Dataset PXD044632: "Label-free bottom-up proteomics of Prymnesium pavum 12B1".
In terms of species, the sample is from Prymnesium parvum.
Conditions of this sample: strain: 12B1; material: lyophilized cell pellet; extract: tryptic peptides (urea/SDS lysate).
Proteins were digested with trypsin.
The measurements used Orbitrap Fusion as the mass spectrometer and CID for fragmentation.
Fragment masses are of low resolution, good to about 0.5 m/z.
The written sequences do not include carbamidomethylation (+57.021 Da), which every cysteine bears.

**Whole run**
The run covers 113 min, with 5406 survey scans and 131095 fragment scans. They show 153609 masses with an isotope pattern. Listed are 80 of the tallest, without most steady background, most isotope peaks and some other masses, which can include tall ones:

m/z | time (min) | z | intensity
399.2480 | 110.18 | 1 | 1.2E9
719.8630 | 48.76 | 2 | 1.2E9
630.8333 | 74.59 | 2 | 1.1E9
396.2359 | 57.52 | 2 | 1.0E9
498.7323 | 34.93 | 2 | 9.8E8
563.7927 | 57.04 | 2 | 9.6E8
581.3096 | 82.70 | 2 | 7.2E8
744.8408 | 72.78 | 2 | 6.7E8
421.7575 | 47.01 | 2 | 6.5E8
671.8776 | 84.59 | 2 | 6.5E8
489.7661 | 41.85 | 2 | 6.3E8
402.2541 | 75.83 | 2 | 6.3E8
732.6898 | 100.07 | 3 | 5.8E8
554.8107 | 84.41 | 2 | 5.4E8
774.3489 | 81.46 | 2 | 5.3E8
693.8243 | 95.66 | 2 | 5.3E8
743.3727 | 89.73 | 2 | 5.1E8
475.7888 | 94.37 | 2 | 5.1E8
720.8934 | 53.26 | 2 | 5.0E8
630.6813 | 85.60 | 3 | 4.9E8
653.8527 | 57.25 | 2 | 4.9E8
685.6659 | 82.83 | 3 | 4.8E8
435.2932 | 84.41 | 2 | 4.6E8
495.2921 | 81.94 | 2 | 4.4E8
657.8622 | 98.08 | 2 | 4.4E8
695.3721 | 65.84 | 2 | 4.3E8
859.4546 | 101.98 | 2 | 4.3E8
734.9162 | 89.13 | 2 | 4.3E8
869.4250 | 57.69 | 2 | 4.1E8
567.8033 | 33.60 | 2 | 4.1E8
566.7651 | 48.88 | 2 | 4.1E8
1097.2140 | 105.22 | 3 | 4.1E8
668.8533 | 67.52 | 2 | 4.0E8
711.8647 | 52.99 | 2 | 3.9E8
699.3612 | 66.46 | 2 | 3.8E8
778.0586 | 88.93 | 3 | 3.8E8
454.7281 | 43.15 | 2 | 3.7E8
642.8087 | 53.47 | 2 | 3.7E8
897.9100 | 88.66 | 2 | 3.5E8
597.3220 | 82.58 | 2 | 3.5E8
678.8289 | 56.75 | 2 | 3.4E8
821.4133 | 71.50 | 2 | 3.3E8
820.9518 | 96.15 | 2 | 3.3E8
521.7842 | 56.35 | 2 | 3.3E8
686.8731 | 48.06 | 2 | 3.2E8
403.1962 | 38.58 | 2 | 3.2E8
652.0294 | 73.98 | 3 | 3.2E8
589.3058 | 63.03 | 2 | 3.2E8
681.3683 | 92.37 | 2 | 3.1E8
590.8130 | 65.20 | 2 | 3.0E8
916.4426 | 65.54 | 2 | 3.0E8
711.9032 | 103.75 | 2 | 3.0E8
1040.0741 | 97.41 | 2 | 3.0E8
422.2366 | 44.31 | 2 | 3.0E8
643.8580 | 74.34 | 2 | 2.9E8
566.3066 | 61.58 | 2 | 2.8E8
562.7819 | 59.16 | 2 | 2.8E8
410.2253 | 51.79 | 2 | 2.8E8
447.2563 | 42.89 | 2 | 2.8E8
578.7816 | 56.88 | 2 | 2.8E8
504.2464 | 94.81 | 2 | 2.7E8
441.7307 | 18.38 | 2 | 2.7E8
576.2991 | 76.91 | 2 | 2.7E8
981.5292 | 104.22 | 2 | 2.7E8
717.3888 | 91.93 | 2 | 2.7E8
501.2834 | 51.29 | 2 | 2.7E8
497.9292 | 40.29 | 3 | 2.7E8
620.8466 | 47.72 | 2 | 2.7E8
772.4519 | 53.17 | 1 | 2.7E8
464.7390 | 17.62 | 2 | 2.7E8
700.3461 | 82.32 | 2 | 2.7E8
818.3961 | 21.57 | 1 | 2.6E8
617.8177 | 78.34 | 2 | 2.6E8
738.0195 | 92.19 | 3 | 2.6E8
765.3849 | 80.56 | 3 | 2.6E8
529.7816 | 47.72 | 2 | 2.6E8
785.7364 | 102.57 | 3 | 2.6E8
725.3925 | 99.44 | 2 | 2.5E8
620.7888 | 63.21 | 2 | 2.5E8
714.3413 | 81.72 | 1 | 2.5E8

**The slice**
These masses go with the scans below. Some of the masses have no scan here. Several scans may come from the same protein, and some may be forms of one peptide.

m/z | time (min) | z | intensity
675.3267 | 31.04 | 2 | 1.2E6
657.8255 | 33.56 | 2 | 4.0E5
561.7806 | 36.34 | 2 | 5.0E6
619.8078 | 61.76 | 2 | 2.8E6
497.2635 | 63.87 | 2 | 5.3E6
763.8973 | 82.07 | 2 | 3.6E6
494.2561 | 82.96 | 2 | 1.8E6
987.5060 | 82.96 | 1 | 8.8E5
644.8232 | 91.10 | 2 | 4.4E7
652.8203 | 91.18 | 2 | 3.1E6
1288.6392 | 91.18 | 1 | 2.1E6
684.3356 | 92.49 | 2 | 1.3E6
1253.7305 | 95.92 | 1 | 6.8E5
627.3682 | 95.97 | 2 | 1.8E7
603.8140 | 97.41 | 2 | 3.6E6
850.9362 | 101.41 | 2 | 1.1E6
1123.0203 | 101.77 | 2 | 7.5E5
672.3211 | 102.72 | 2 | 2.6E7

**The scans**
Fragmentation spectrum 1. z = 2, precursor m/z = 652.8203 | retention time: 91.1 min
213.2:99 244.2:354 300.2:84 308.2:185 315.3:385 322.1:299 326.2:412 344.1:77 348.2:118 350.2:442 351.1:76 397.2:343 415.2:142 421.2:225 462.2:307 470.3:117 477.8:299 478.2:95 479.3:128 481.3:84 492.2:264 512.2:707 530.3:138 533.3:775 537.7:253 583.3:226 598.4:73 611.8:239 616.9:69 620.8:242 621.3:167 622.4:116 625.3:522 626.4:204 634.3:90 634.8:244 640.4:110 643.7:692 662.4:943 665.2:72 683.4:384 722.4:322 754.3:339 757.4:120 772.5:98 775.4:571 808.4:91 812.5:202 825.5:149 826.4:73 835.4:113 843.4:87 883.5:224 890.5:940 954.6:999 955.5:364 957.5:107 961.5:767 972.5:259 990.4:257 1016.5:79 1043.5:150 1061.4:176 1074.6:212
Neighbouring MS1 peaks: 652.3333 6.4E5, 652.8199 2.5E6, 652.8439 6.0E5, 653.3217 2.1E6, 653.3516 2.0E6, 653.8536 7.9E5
Likeliest peptide: ETIADLEAM(ox)APK
Assignment confidence: 0.99
Protein: Chloroplast light harvesting protein (AB1Y20_004075, A0AB34J8U7)
Peak identities:
  662.4 y6
  890.5 y8
  533.3 y5
  961.5 y9
  512.2 b5-H2O
  643.7 parent-H2O++
  775.4 y7
  625.3 b6-H2O
  326.2 b3-H2O
  315.3 y3
  244.2 y2
  397.2 b4-H2O
  462.2 y4
  972.5 b9-H2O
  990.4 b9
  537.7 y10++
  1074.6 y10
  626.4 b6-H2O iso1
  1061.4 b10
  1043.5 b10-H2O
  825.5 b8-H2O
  415.2 b4
  530.3 b5
  757.4 y7-H2O
  213.2 b2-H2O
  772.5 b7
  843.4 b8
  481.3 y9++
  344.1 b3
  826.4 b8-H2O iso1

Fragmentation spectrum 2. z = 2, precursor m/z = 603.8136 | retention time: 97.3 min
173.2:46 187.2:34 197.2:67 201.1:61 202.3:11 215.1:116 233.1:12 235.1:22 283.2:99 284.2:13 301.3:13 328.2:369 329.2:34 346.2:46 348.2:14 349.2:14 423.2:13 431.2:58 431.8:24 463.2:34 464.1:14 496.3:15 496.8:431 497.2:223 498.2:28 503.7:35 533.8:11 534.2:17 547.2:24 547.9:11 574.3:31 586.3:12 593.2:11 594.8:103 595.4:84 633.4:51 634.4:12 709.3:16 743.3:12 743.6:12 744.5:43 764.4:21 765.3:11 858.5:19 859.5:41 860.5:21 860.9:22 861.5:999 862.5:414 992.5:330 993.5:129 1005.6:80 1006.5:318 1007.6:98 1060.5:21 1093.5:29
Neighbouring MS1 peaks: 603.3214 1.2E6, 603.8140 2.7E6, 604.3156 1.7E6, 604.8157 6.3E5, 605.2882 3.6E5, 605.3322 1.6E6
Likeliest peptide: ITMPMPIFEK
Assignment confidence: 0.99
Protein: Sugar phosphate transporter domain-containing protein (AB1Y20_005211, A0AB34J576)
Peak identities:
  861.5 y7
  496.8 y8++
  862.5 y7 iso1
  328.2 b3-H2O
  992.5 y8
  993.5 y8 iso1
  215.1 b2
  594.8 parent-H2O++
  197.2 b2-H2O
  431.2 y7++
  633.4 y5
  346.2 b3
  187.2 a2
  574.3 b5
  1093.5 y9
  1060.5 b9
  764.4 y6
  634.4 y5 iso1
  765.3 y6 iso1

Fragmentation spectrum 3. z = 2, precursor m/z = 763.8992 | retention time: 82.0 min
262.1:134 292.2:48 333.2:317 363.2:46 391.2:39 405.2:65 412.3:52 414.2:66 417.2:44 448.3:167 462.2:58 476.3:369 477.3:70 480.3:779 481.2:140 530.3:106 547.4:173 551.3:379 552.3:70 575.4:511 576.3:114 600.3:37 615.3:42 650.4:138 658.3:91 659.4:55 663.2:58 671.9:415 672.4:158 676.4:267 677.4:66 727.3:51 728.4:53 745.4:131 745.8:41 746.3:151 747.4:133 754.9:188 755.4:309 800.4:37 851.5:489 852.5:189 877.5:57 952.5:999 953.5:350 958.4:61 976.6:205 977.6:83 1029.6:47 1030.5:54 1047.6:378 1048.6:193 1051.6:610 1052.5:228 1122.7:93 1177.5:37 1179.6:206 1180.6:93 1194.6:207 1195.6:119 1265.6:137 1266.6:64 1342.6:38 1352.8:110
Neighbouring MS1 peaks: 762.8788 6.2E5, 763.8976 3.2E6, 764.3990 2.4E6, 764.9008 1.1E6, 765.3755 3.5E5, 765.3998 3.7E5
Likeliest peptide: ALYGAVTSNVAFASR
Assignment confidence: 0.99
Protein: Sugar phosphate transporter domain-containing protein (AB1Y20_005211, A0AB34J576)
Peak identities:
  952.5 y9
  480.3 y4
  1051.6 y10
  575.4 b6
  851.5 y8
  671.9 y13++
  551.3 y5
  1047.6 b11
  476.3 b5
  953.5 y9 iso1
  333.2 y3
  676.4 b7
  1052.5 y10 iso1
  1194.6 b12
  1179.6 y12
  976.6 b10
  1048.6 b11 iso1
  852.5 y8 iso1
  754.9 parent-H2O++
  547.4 a6
  448.3 a5
  481.2 y4 iso1
  650.4 y6
  1265.6 b13
  262.1 y2
  745.4 b8-H2O
  1195.6 b12 iso1
  576.3 b6 iso1
  1352.8 b14
  1122.7 y11
  1180.6 y12 iso1
  658.3 b7-H2O
  977.6 b10 iso1
  477.3 b5 iso1
  552.3 y5 iso1
  677.4 b7 iso1
  405.2 b4
  1266.6 b13 iso1
  958.4 b10-H2O
  462.2 y4-H2O
  877.5 b9
  1030.5 b11-NH3
  728.4 y14++
  1029.6 b11-H2O
  417.2 y8-H2O++
  1342.6 y13
  1177.5 b12-NH3

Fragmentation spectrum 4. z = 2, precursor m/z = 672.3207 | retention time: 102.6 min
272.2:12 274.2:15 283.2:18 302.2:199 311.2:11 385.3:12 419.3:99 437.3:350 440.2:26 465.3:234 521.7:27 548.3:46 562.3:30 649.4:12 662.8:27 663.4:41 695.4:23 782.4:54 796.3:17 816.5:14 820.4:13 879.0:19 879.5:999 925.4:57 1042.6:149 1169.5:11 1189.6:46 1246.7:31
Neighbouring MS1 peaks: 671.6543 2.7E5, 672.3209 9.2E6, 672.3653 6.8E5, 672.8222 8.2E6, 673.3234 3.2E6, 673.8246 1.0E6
Likeliest peptide: PGFYPSFEPFR
Assignment confidence: 0.99
Protein: Chloroplast light harvesting protein (AB1Y20_004075, A0AB34J8U7)
Peak identities:
  879.5 y7
  437.3 a4
  465.3 b4
  302.2 b3
  1042.6 y8
  419.3 y3
  925.4 b8
  782.4 y6
  1189.6 y9
  548.3 y4
  663.4 parent-H2O++
  1246.7 y10
  562.3 b5
  521.7 y8++
  440.2 y7++
  695.4 y5
  796.3 b7
  274.2 a3
  649.4 b6
  1169.5 b10

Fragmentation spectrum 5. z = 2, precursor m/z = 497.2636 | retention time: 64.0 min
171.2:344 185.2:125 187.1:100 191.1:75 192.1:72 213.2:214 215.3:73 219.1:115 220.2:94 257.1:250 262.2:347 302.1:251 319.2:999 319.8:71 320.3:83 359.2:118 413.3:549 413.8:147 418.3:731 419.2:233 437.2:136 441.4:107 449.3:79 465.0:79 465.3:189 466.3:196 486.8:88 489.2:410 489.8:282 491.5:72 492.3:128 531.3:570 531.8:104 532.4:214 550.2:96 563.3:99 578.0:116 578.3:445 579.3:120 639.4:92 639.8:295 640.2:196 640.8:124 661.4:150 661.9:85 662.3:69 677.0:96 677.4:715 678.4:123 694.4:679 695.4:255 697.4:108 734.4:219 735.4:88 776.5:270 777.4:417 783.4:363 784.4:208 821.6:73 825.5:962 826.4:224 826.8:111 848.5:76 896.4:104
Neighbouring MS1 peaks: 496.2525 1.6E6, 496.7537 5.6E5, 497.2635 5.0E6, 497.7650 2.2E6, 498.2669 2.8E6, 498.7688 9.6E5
Likeliest peptide: not identified

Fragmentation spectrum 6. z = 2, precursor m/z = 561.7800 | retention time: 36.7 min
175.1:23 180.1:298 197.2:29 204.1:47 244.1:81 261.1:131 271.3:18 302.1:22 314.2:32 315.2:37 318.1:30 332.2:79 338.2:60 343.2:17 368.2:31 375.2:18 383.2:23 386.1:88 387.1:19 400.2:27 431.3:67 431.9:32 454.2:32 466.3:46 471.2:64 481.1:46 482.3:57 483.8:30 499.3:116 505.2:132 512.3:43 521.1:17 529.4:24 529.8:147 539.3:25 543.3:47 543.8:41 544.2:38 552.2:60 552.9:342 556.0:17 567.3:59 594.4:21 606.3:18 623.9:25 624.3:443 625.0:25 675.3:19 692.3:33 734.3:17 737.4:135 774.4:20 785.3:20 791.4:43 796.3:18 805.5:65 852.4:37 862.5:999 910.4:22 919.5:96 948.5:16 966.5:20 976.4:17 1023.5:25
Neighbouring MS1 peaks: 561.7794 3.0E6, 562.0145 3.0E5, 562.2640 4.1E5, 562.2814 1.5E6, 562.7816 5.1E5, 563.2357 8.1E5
Likeliest peptide: VGNDIGTQYR
Assignment confidence: 0.98
Protein: peptide-methionine (S)-S-oxide reductase (AB1Y20_019850, A0AB34JTG7)
Peak identities:
  624.3 y5
  552.9 parent-H2O++
  737.4 y6
  499.3 b5
  386.1 b4
  471.2 a5
  338.2 y2
  567.3 y4
  482.3 b5-NH3
  466.3 y3
  512.3 y9++
  852.4 y7
  368.2 b4-H2O
  483.8 y8++
  1023.5 y9
  539.3 b6-NH3
  175.1 y1
  387.1 b4 iso1
  606.3 y5-H2O

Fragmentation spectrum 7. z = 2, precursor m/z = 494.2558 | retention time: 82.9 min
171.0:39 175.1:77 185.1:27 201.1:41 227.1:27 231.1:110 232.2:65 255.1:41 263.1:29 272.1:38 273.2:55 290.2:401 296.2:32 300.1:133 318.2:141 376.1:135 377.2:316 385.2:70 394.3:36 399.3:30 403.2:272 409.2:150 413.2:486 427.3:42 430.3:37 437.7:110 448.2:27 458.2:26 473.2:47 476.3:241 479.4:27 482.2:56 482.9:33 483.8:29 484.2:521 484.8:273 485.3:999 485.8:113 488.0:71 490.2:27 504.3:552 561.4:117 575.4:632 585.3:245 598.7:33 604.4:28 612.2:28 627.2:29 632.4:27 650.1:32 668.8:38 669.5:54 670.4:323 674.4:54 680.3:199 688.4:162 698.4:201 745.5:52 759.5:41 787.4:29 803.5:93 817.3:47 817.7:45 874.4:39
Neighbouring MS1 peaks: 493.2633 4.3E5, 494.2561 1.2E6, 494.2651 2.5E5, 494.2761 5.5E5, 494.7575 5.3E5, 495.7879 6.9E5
Likeliest peptide: (ac)-AADLATLDR
Assignment confidence: 0.99
Protein: Serine/threonine-protein phosphatase (AB1Y20_009238, A0AB34K3S0)
Peak identities:
  485.3 parent-H2O++
  575.4 y5
  504.3 y4
  484.2 b5
  413.2 b4
  290.2 y2
  670.4 a7 or y6-H2O
  403.2 y3
  585.3 b6
  698.4 b7
  680.3 b7-H2O
  688.4 y6
  300.1 b3
  437.7 y8++
  803.5 y7
  175.1 y1
  874.4 y8
  185.1 b2

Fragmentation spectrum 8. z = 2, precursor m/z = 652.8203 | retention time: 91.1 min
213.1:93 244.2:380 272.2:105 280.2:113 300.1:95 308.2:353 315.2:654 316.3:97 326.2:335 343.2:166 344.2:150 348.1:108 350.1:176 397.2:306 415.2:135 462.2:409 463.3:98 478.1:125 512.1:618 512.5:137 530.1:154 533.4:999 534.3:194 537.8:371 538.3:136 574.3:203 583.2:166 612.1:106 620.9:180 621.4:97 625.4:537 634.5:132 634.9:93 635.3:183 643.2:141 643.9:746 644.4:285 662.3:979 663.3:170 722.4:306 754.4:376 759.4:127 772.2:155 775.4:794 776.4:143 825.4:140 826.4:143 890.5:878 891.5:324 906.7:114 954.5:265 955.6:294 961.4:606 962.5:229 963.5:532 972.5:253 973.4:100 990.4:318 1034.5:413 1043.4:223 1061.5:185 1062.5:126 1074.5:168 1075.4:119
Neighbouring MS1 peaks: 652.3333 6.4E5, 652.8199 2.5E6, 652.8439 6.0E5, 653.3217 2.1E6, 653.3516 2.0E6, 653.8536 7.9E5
Same precursor as scan 1 and at about the same time. Shared peaks include scan 1's y4, y5, y6, y7, y8, y9, y10 and y10++.
Likeliest peptide: ETIADLEAM(ox)APK
Assignment confidence: 0.99
Protein: Chloroplast light harvesting protein (AB1Y20_004075, A0AB34J8U7)
Peak identities:
  533.4 y5
  662.3 y6
  890.5 y8
  775.4 y7
  643.9 parent-H2O++
  315.2 y3
  961.4 y9
  462.2 y4
  244.2 y2
  754.4 b7-H2O
  537.8 y10++
  326.2 b3-H2O
  891.5 y8 iso1
  990.4 b9
  397.2 b4-H2O
  972.5 b9-H2O
  962.5 y9 iso1
  1043.4 b10-H2O
  534.3 y5 iso1
  1061.5 b10
  663.3 y6 iso1
  1074.5 y10
  530.1 b5
  344.2 b3
  776.4 y7 iso1
  825.4 b8-H2O
  415.2 b4
  1062.5 b10 iso1
  1075.4 y10 iso1
  973.4 b9-H2O iso1
  463.3 y4 iso1
  213.1 b2-H2O

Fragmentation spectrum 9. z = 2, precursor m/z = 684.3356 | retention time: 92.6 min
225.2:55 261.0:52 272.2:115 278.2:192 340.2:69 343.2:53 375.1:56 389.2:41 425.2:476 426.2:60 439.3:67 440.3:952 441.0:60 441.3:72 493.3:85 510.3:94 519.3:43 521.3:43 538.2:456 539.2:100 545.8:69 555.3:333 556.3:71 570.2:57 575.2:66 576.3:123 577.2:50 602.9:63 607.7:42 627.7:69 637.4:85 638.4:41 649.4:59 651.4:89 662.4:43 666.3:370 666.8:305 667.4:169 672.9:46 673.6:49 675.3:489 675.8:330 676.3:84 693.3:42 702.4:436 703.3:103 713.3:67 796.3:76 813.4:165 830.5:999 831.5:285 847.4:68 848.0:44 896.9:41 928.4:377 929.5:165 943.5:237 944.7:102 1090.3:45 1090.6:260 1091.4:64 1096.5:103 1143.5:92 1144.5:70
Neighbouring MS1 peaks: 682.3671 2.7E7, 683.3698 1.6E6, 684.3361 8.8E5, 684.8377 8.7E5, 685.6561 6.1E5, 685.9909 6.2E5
Likeliest peptide: YNFIQFDPAPR
Assignment confidence: 0.99
Protein: Serine/threonine-protein phosphatase (AB1Y20_009238, A0AB34K3S0)
Peak identities:
  830.5 y7
  440.3 y4
  675.3 parent-H2O++
  425.2 b3
  538.2 b4
  702.4 y6
  928.4 b7
  666.3 b5
  555.3 y5
  831.5 y7 iso1
  1090.6 y9
  943.5 y8
  278.2 b2
  813.4 b6
  929.5 b7 iso1
  272.2 y2
  1096.5 b9
  703.3 y6 iso1
  944.7 y8 iso1
  539.2 b4 iso1
  510.3 a4
  556.3 y5 iso1
  545.8 y9++
  602.9 y10++
  426.2 b3 iso1
  649.4 b5-NH3
  343.2 y3
  261.0 b2-NH3
  521.3 b4-NH3

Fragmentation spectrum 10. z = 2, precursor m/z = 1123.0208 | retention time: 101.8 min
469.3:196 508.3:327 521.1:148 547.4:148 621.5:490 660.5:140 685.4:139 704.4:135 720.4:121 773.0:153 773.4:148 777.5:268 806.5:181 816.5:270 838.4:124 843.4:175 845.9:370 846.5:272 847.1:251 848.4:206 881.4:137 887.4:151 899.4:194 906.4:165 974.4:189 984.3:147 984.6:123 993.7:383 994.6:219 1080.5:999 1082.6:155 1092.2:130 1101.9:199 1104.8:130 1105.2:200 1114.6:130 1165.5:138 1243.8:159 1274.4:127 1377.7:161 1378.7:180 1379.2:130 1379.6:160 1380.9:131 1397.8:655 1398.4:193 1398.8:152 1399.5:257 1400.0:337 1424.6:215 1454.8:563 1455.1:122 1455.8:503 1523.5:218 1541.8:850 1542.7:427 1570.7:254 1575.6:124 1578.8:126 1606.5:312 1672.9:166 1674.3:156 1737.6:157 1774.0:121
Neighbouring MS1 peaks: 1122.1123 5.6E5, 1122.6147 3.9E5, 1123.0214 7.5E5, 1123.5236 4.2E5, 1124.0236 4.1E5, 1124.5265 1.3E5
Likeliest peptide: GLGEDTMSGPGYSSEGVIGYLR
Assignment confidence: 0.99
Protein: Chloroplast light harvesting protein (AB1Y20_004075, A0AB34J8U7)
Peak identities:
  1080.5 y10
  1541.8 y15
  1397.8 y13
  1454.8 y14
  621.5 y5
  1542.7 y15 iso1
  993.7 y9
  508.3 y4
  777.5 y7
  994.6 y9 iso1
  848.4 b9
  974.4 a11
  1672.9 y16
  906.4 y8
  1243.8 y11
  887.4 y17++
  773.4 b8-H2O
  1165.5 b12
  704.4 b7
  1774.0 y17
  720.4 y6

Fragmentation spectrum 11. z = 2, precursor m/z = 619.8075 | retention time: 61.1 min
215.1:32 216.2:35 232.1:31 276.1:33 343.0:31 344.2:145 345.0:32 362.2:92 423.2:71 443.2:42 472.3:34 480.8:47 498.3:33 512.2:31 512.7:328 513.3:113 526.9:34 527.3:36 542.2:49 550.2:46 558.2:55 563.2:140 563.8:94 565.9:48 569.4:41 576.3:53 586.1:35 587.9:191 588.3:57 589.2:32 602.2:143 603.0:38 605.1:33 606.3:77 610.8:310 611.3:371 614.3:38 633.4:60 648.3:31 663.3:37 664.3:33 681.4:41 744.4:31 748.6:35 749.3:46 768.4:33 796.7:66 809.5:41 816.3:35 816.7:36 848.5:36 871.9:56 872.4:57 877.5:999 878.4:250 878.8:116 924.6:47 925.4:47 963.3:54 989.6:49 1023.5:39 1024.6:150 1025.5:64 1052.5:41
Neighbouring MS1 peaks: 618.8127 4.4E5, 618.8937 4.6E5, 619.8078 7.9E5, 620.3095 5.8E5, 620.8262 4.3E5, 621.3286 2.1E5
Compared with scan 2, this peptide measures about 31.99 Da heavier. Shared peaks include that scan's b2 and y5. Moved by the same mass, divided by the ion's charge: scan 2's b5 to 606.3, y8 to 1024.6, y8++ to 512.7.
Likeliest peptide: ITM(ox)PM(ox)PIFEK
Assignment confidence: 0.99
Protein: Sugar phosphate transporter domain-containing protein (AB1Y20_005211, A0AB34J576)
Peak identities:
  877.5 y7
  611.3 parent-H2O++
  512.7 y8++
  878.4 y7 iso1
  1024.6 y8
  344.2 b3-H2O
  563.2 y9++
  362.2 b3
  606.3 b5
  423.2 y3
  1025.5 y8 iso1
  633.4 y5
  588.3 b5-H2O
  816.3 b7
  276.1 y2
  215.1 b2

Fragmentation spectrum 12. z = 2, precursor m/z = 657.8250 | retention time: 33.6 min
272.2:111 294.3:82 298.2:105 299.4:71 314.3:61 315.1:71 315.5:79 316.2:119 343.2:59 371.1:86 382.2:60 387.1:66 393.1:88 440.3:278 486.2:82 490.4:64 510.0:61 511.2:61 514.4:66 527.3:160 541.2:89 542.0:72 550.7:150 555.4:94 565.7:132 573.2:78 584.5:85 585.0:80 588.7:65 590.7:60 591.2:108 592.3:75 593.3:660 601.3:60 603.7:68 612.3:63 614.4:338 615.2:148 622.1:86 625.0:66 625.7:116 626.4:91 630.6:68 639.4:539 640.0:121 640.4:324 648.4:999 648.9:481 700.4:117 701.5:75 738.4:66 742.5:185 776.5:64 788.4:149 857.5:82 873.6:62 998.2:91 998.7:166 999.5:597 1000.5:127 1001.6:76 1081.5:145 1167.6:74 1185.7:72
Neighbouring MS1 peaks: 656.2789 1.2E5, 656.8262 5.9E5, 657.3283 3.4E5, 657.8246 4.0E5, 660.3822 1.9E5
Likeliest peptide: IAEQMQSSPAPR
Assignment confidence: 0.99
Protein: DNA topoisomerase (AB1Y20_014156, A0AB34IGD2)
Peak identities:
  648.4 parent-H2O++
  614.4 y6
  440.3 y4
  742.5 y7
  527.3 y5
  788.4 b7
  615.2 y6 iso1
  272.2 y2
  555.4 b5-H2O
  857.5 b8-H2O
  573.2 b5
  873.6 y8
  314.3 b3
  601.3 y11++
  343.2 y3

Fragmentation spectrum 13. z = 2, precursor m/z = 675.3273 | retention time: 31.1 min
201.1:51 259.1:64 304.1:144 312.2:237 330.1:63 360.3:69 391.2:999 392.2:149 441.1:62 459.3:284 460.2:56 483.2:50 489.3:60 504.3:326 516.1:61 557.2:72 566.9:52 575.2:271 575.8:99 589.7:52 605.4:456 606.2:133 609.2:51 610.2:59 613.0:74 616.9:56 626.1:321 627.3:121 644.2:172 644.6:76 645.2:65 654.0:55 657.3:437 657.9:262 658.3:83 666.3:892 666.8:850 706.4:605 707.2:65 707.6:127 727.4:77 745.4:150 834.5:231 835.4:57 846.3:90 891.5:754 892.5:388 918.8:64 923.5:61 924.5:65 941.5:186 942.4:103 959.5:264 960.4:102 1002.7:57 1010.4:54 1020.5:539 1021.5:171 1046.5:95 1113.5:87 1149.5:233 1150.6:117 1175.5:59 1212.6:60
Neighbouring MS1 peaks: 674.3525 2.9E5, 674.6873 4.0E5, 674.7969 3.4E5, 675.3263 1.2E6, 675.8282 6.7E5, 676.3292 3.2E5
Likeliest peptide: VTEEGQTTLSER
Assignment confidence: 0.99
Protein: NadR/Ttd14 AAA domain-containing protein (AB1Y20_014497, A0AB34ID34)
Peak identities:
  391.2 y3
  666.3 parent-H2O++
  891.5 y8
  706.4 y6
  1020.5 y9
  605.4 y5
  892.5 y8 iso1
  504.3 y4
  626.1 y11++
  459.3 b4
  575.2 y10++
  959.5 b9
  312.2 b3-H2O
  1149.5 y10
  834.5 y7
  941.5 b9-H2O
  644.2 b6
  1021.5 y9 iso1
  745.4 b7
  392.2 y3 iso1
  304.1 y2
  606.2 y5 iso1
  1150.6 y10 iso1
  942.4 b9-H2O iso1
  960.4 b9 iso1
  1046.5 b10
  846.3 b8
  727.4 b7-H2O
  707.2 y6 iso1
  330.1 b3
  441.1 b4-H2O
  516.1 b5
  1175.5 b11
  835.4 y7 iso1
  1002.7 y9-H2O
  460.2 b4 iso1
  616.9 y11-H2O++
  201.1 b2

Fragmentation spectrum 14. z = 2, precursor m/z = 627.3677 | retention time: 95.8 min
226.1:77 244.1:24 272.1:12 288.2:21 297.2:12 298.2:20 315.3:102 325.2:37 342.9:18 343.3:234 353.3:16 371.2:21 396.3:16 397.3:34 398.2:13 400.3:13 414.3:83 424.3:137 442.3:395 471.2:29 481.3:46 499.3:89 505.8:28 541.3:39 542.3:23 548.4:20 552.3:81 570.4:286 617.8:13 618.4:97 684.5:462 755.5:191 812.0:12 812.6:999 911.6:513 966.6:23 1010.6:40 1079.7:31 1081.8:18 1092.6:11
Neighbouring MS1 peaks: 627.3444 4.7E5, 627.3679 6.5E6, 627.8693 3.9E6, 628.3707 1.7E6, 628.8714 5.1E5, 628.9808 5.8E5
Likeliest peptide: ATAVVGAPWLLR
Assignment confidence: 0.99
Protein: Sugar phosphate transporter domain-containing protein (AB1Y20_005211, A0AB34J576)
Peak identities:
  812.6 y7
  911.6 y8
  684.5 y5
  442.3 b5
  570.4 b7
  343.3 b4
  755.5 y6
  424.3 b5-H2O
  315.3 a4
  618.4 parent-H2O++
  499.3 b6
  414.3 a5
  552.3 b7-H2O
  226.1 b3-H2O
  481.3 b6-H2O
  1010.6 y9
  541.3 y10++
  325.2 b4-H2O
  1079.7 b11
  471.2 a6
  505.8 y9++
  244.1 b3
  966.6 b10
  288.2 y2

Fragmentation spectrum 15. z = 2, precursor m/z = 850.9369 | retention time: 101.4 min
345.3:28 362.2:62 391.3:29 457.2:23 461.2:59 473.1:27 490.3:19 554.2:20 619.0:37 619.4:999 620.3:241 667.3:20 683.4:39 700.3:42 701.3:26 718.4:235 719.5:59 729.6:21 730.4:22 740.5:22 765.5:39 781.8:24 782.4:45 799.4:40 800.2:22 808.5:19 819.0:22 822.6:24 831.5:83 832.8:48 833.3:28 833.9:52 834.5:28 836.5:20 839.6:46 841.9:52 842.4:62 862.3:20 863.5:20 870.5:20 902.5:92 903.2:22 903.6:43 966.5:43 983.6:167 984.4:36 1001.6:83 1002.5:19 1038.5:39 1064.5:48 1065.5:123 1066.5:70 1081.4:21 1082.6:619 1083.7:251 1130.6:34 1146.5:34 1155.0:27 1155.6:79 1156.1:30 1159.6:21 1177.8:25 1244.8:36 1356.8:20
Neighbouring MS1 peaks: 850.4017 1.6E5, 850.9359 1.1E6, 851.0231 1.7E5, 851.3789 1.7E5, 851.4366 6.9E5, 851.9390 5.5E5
Likeliest peptide: GWNVNEVALVPNNFK
Assignment confidence: 0.99
Protein: Thioesterase domain-containing protein (AB1Y20_008045, A0AB34ITV0)
Peak identities:
  619.4 y5
  1082.6 b10
  1083.7 b10 iso1
  620.3 y5 iso1
  718.4 y6
  983.6 b9
  1065.5 b10-NH3
  902.5 y8
  1001.6 y9
  831.5 y7
  1066.5 b10-NH3 iso1
  719.5 y6 iso1
  841.9 parent-H2O++
  1064.5 b10-H2O
  782.4 b7-NH3
  966.5 b9-NH3
  700.3 b6
  799.4 b7
  683.4 b6-NH3
  1244.8 y11
  984.4 b9 iso1
  1130.6 y10
  822.6 y14++
  457.2 b4
  800.2 b7 iso1
  729.6 y13++
  554.2 b5-NH3
  870.5 b8
  1002.5 y9 iso1

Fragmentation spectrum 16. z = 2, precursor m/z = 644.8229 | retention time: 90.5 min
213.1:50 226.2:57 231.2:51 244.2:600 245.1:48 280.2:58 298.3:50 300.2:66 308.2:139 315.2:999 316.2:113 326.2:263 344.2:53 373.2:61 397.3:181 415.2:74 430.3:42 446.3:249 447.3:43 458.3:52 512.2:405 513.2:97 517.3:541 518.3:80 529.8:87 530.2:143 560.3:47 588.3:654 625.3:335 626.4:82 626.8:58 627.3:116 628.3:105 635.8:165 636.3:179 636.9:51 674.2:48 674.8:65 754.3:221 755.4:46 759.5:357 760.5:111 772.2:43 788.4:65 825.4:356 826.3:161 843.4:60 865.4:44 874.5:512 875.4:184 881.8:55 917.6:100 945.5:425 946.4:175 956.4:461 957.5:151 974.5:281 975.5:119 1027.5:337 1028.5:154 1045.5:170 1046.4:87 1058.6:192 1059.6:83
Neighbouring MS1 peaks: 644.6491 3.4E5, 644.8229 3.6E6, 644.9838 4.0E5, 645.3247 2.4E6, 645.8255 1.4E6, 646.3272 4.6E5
Relative to scan 1, the neutral mass is about 15.99 Da lighter. Recurring here: scan 1's b3, b4, b5, b8, y2 and y3. Moved by the same mass: scan 1's b9 to 974.5, b10 to 1045.5, y4 to 446.3, y5 to 517.3, y7 to 759.5.
Likeliest peptide: ETIADLEAMAPK
Assignment confidence: 0.99
Protein: Chloroplast light harvesting protein (AB1Y20_004075, A0AB34J8U7)
Peak identities:
  315.2 y3
  244.2 y2
  517.3 y5
  874.5 y8
  956.4 b9-H2O
  945.5 y9
  512.2 b5-H2O
  759.5 y7
  825.4 b8-H2O
  1027.5 b10-H2O
  625.3 b6-H2O
  974.5 b9
  326.2 b3-H2O
  446.3 y4
  754.3 b7-H2O
  1058.6 y10
  875.4 y8 iso1
  397.3 b4-H2O
  946.4 y9 iso1
  1045.5 b10
  635.8 parent-H2O++
  826.3 b8-H2O iso1
  1028.5 b10-H2O iso1
  957.5 b9-H2O iso1
  530.2 b5
  975.5 b9 iso1
  760.5 y7 iso1
  513.2 b5-H2O iso1
  529.8 y10++
  1046.4 b10 iso1
  1059.6 y10 iso1
  626.4 b6-H2O iso1
  518.3 y5 iso1
  415.2 b4
  843.4 b8
  226.2 y2-H2O
  344.2 b3
  231.2 b2
  213.1 b2-H2O
  298.3 y3-NH3
  447.3 y4 iso1

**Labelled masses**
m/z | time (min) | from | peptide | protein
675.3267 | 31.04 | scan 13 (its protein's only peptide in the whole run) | VTEEGQTTLSER | NadR/Ttd14 AAA domain-containing protein (A0AB34ID34) (rests on one peptide)
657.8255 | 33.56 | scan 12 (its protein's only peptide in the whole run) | IAEQMQSSPAPR | DNA topoisomerase (A0AB34IGD2) (rests on one peptide)
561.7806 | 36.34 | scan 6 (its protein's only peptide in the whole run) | VGNDIGTQYR | peptide-methionine (S)-S-oxide reductase (A0AB34JTG7) (rests on one peptide)
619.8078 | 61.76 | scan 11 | ITM(ox)PM(ox)PIFEK | Sugar phosphate transporter domain-containing protein (A0AB34J576)
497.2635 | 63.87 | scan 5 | unlabelled | -
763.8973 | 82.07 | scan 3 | ALYGAVTSNVAFASR | Sugar phosphate transporter domain-containing protein (A0AB34J576)
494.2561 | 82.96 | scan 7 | (ac)-AADLATLDR | Serine/threonine-protein phosphatase (A0AB34K3S0)
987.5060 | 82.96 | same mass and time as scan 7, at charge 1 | (ac)-AADLATLDR | Serine/threonine-protein phosphatase (A0AB34K3S0)
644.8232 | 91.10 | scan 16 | ETIADLEAMAPK | Chloroplast light harvesting protein (A0AB34J8U7)
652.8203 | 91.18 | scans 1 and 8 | ETIADLEAM(ox)APK | Chloroplast light harvesting protein (A0AB34J8U7)
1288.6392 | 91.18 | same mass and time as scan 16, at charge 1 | ETIADLEAMAPK | Chloroplast light harvesting protein (A0AB34J8U7)
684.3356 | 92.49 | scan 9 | YNFIQFDPAPR | Serine/threonine-protein phosphatase (A0AB34K3S0)
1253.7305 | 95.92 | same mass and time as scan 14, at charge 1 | ATAVVGAPWLLR | Sugar phosphate transporter domain-containing protein (A0AB34J576)
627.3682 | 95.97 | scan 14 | ATAVVGAPWLLR | Sugar phosphate transporter domain-containing protein (A0AB34J576)
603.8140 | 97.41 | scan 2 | ITMPMPIFEK | Sugar phosphate transporter domain-containing protein (A0AB34J576)
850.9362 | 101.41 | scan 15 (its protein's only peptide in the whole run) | GWNVNEVALVPNNFK | Thioesterase domain-containing protein (A0AB34ITV0) (rests on one peptide)
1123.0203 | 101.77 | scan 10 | GLGEDTMSGPGYSSEGVIGYLR | Chloroplast light harvesting protein (A0AB34J8U7)
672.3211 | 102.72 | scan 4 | PGFYPSFEPFR | Chloroplast light harvesting protein (A0AB34J8U7)

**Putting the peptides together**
- Scans 1, 4, 8, 10 and 16: 3 peptides of Chloroplast light harvesting protein (AB1Y20_004075, A0AB34J8U7). These scans cover residues 31-42, 54-75 and 167-177 of its 280 residues.
- Scans 2, 3, 11 and 14: 3 peptides of Sugar phosphate transporter domain-containing protein (AB1Y20_005211, A0AB34J576). These scans cover residues 77-86, 232-246 and 298-309 of its 386 residues.
- Scans 7 and 9: 2 peptides of Serine/threonine-protein phosphatase (AB1Y20_009238, A0AB34K3S0). These scans cover residues 2-10 and 281-291 of its 306 residues.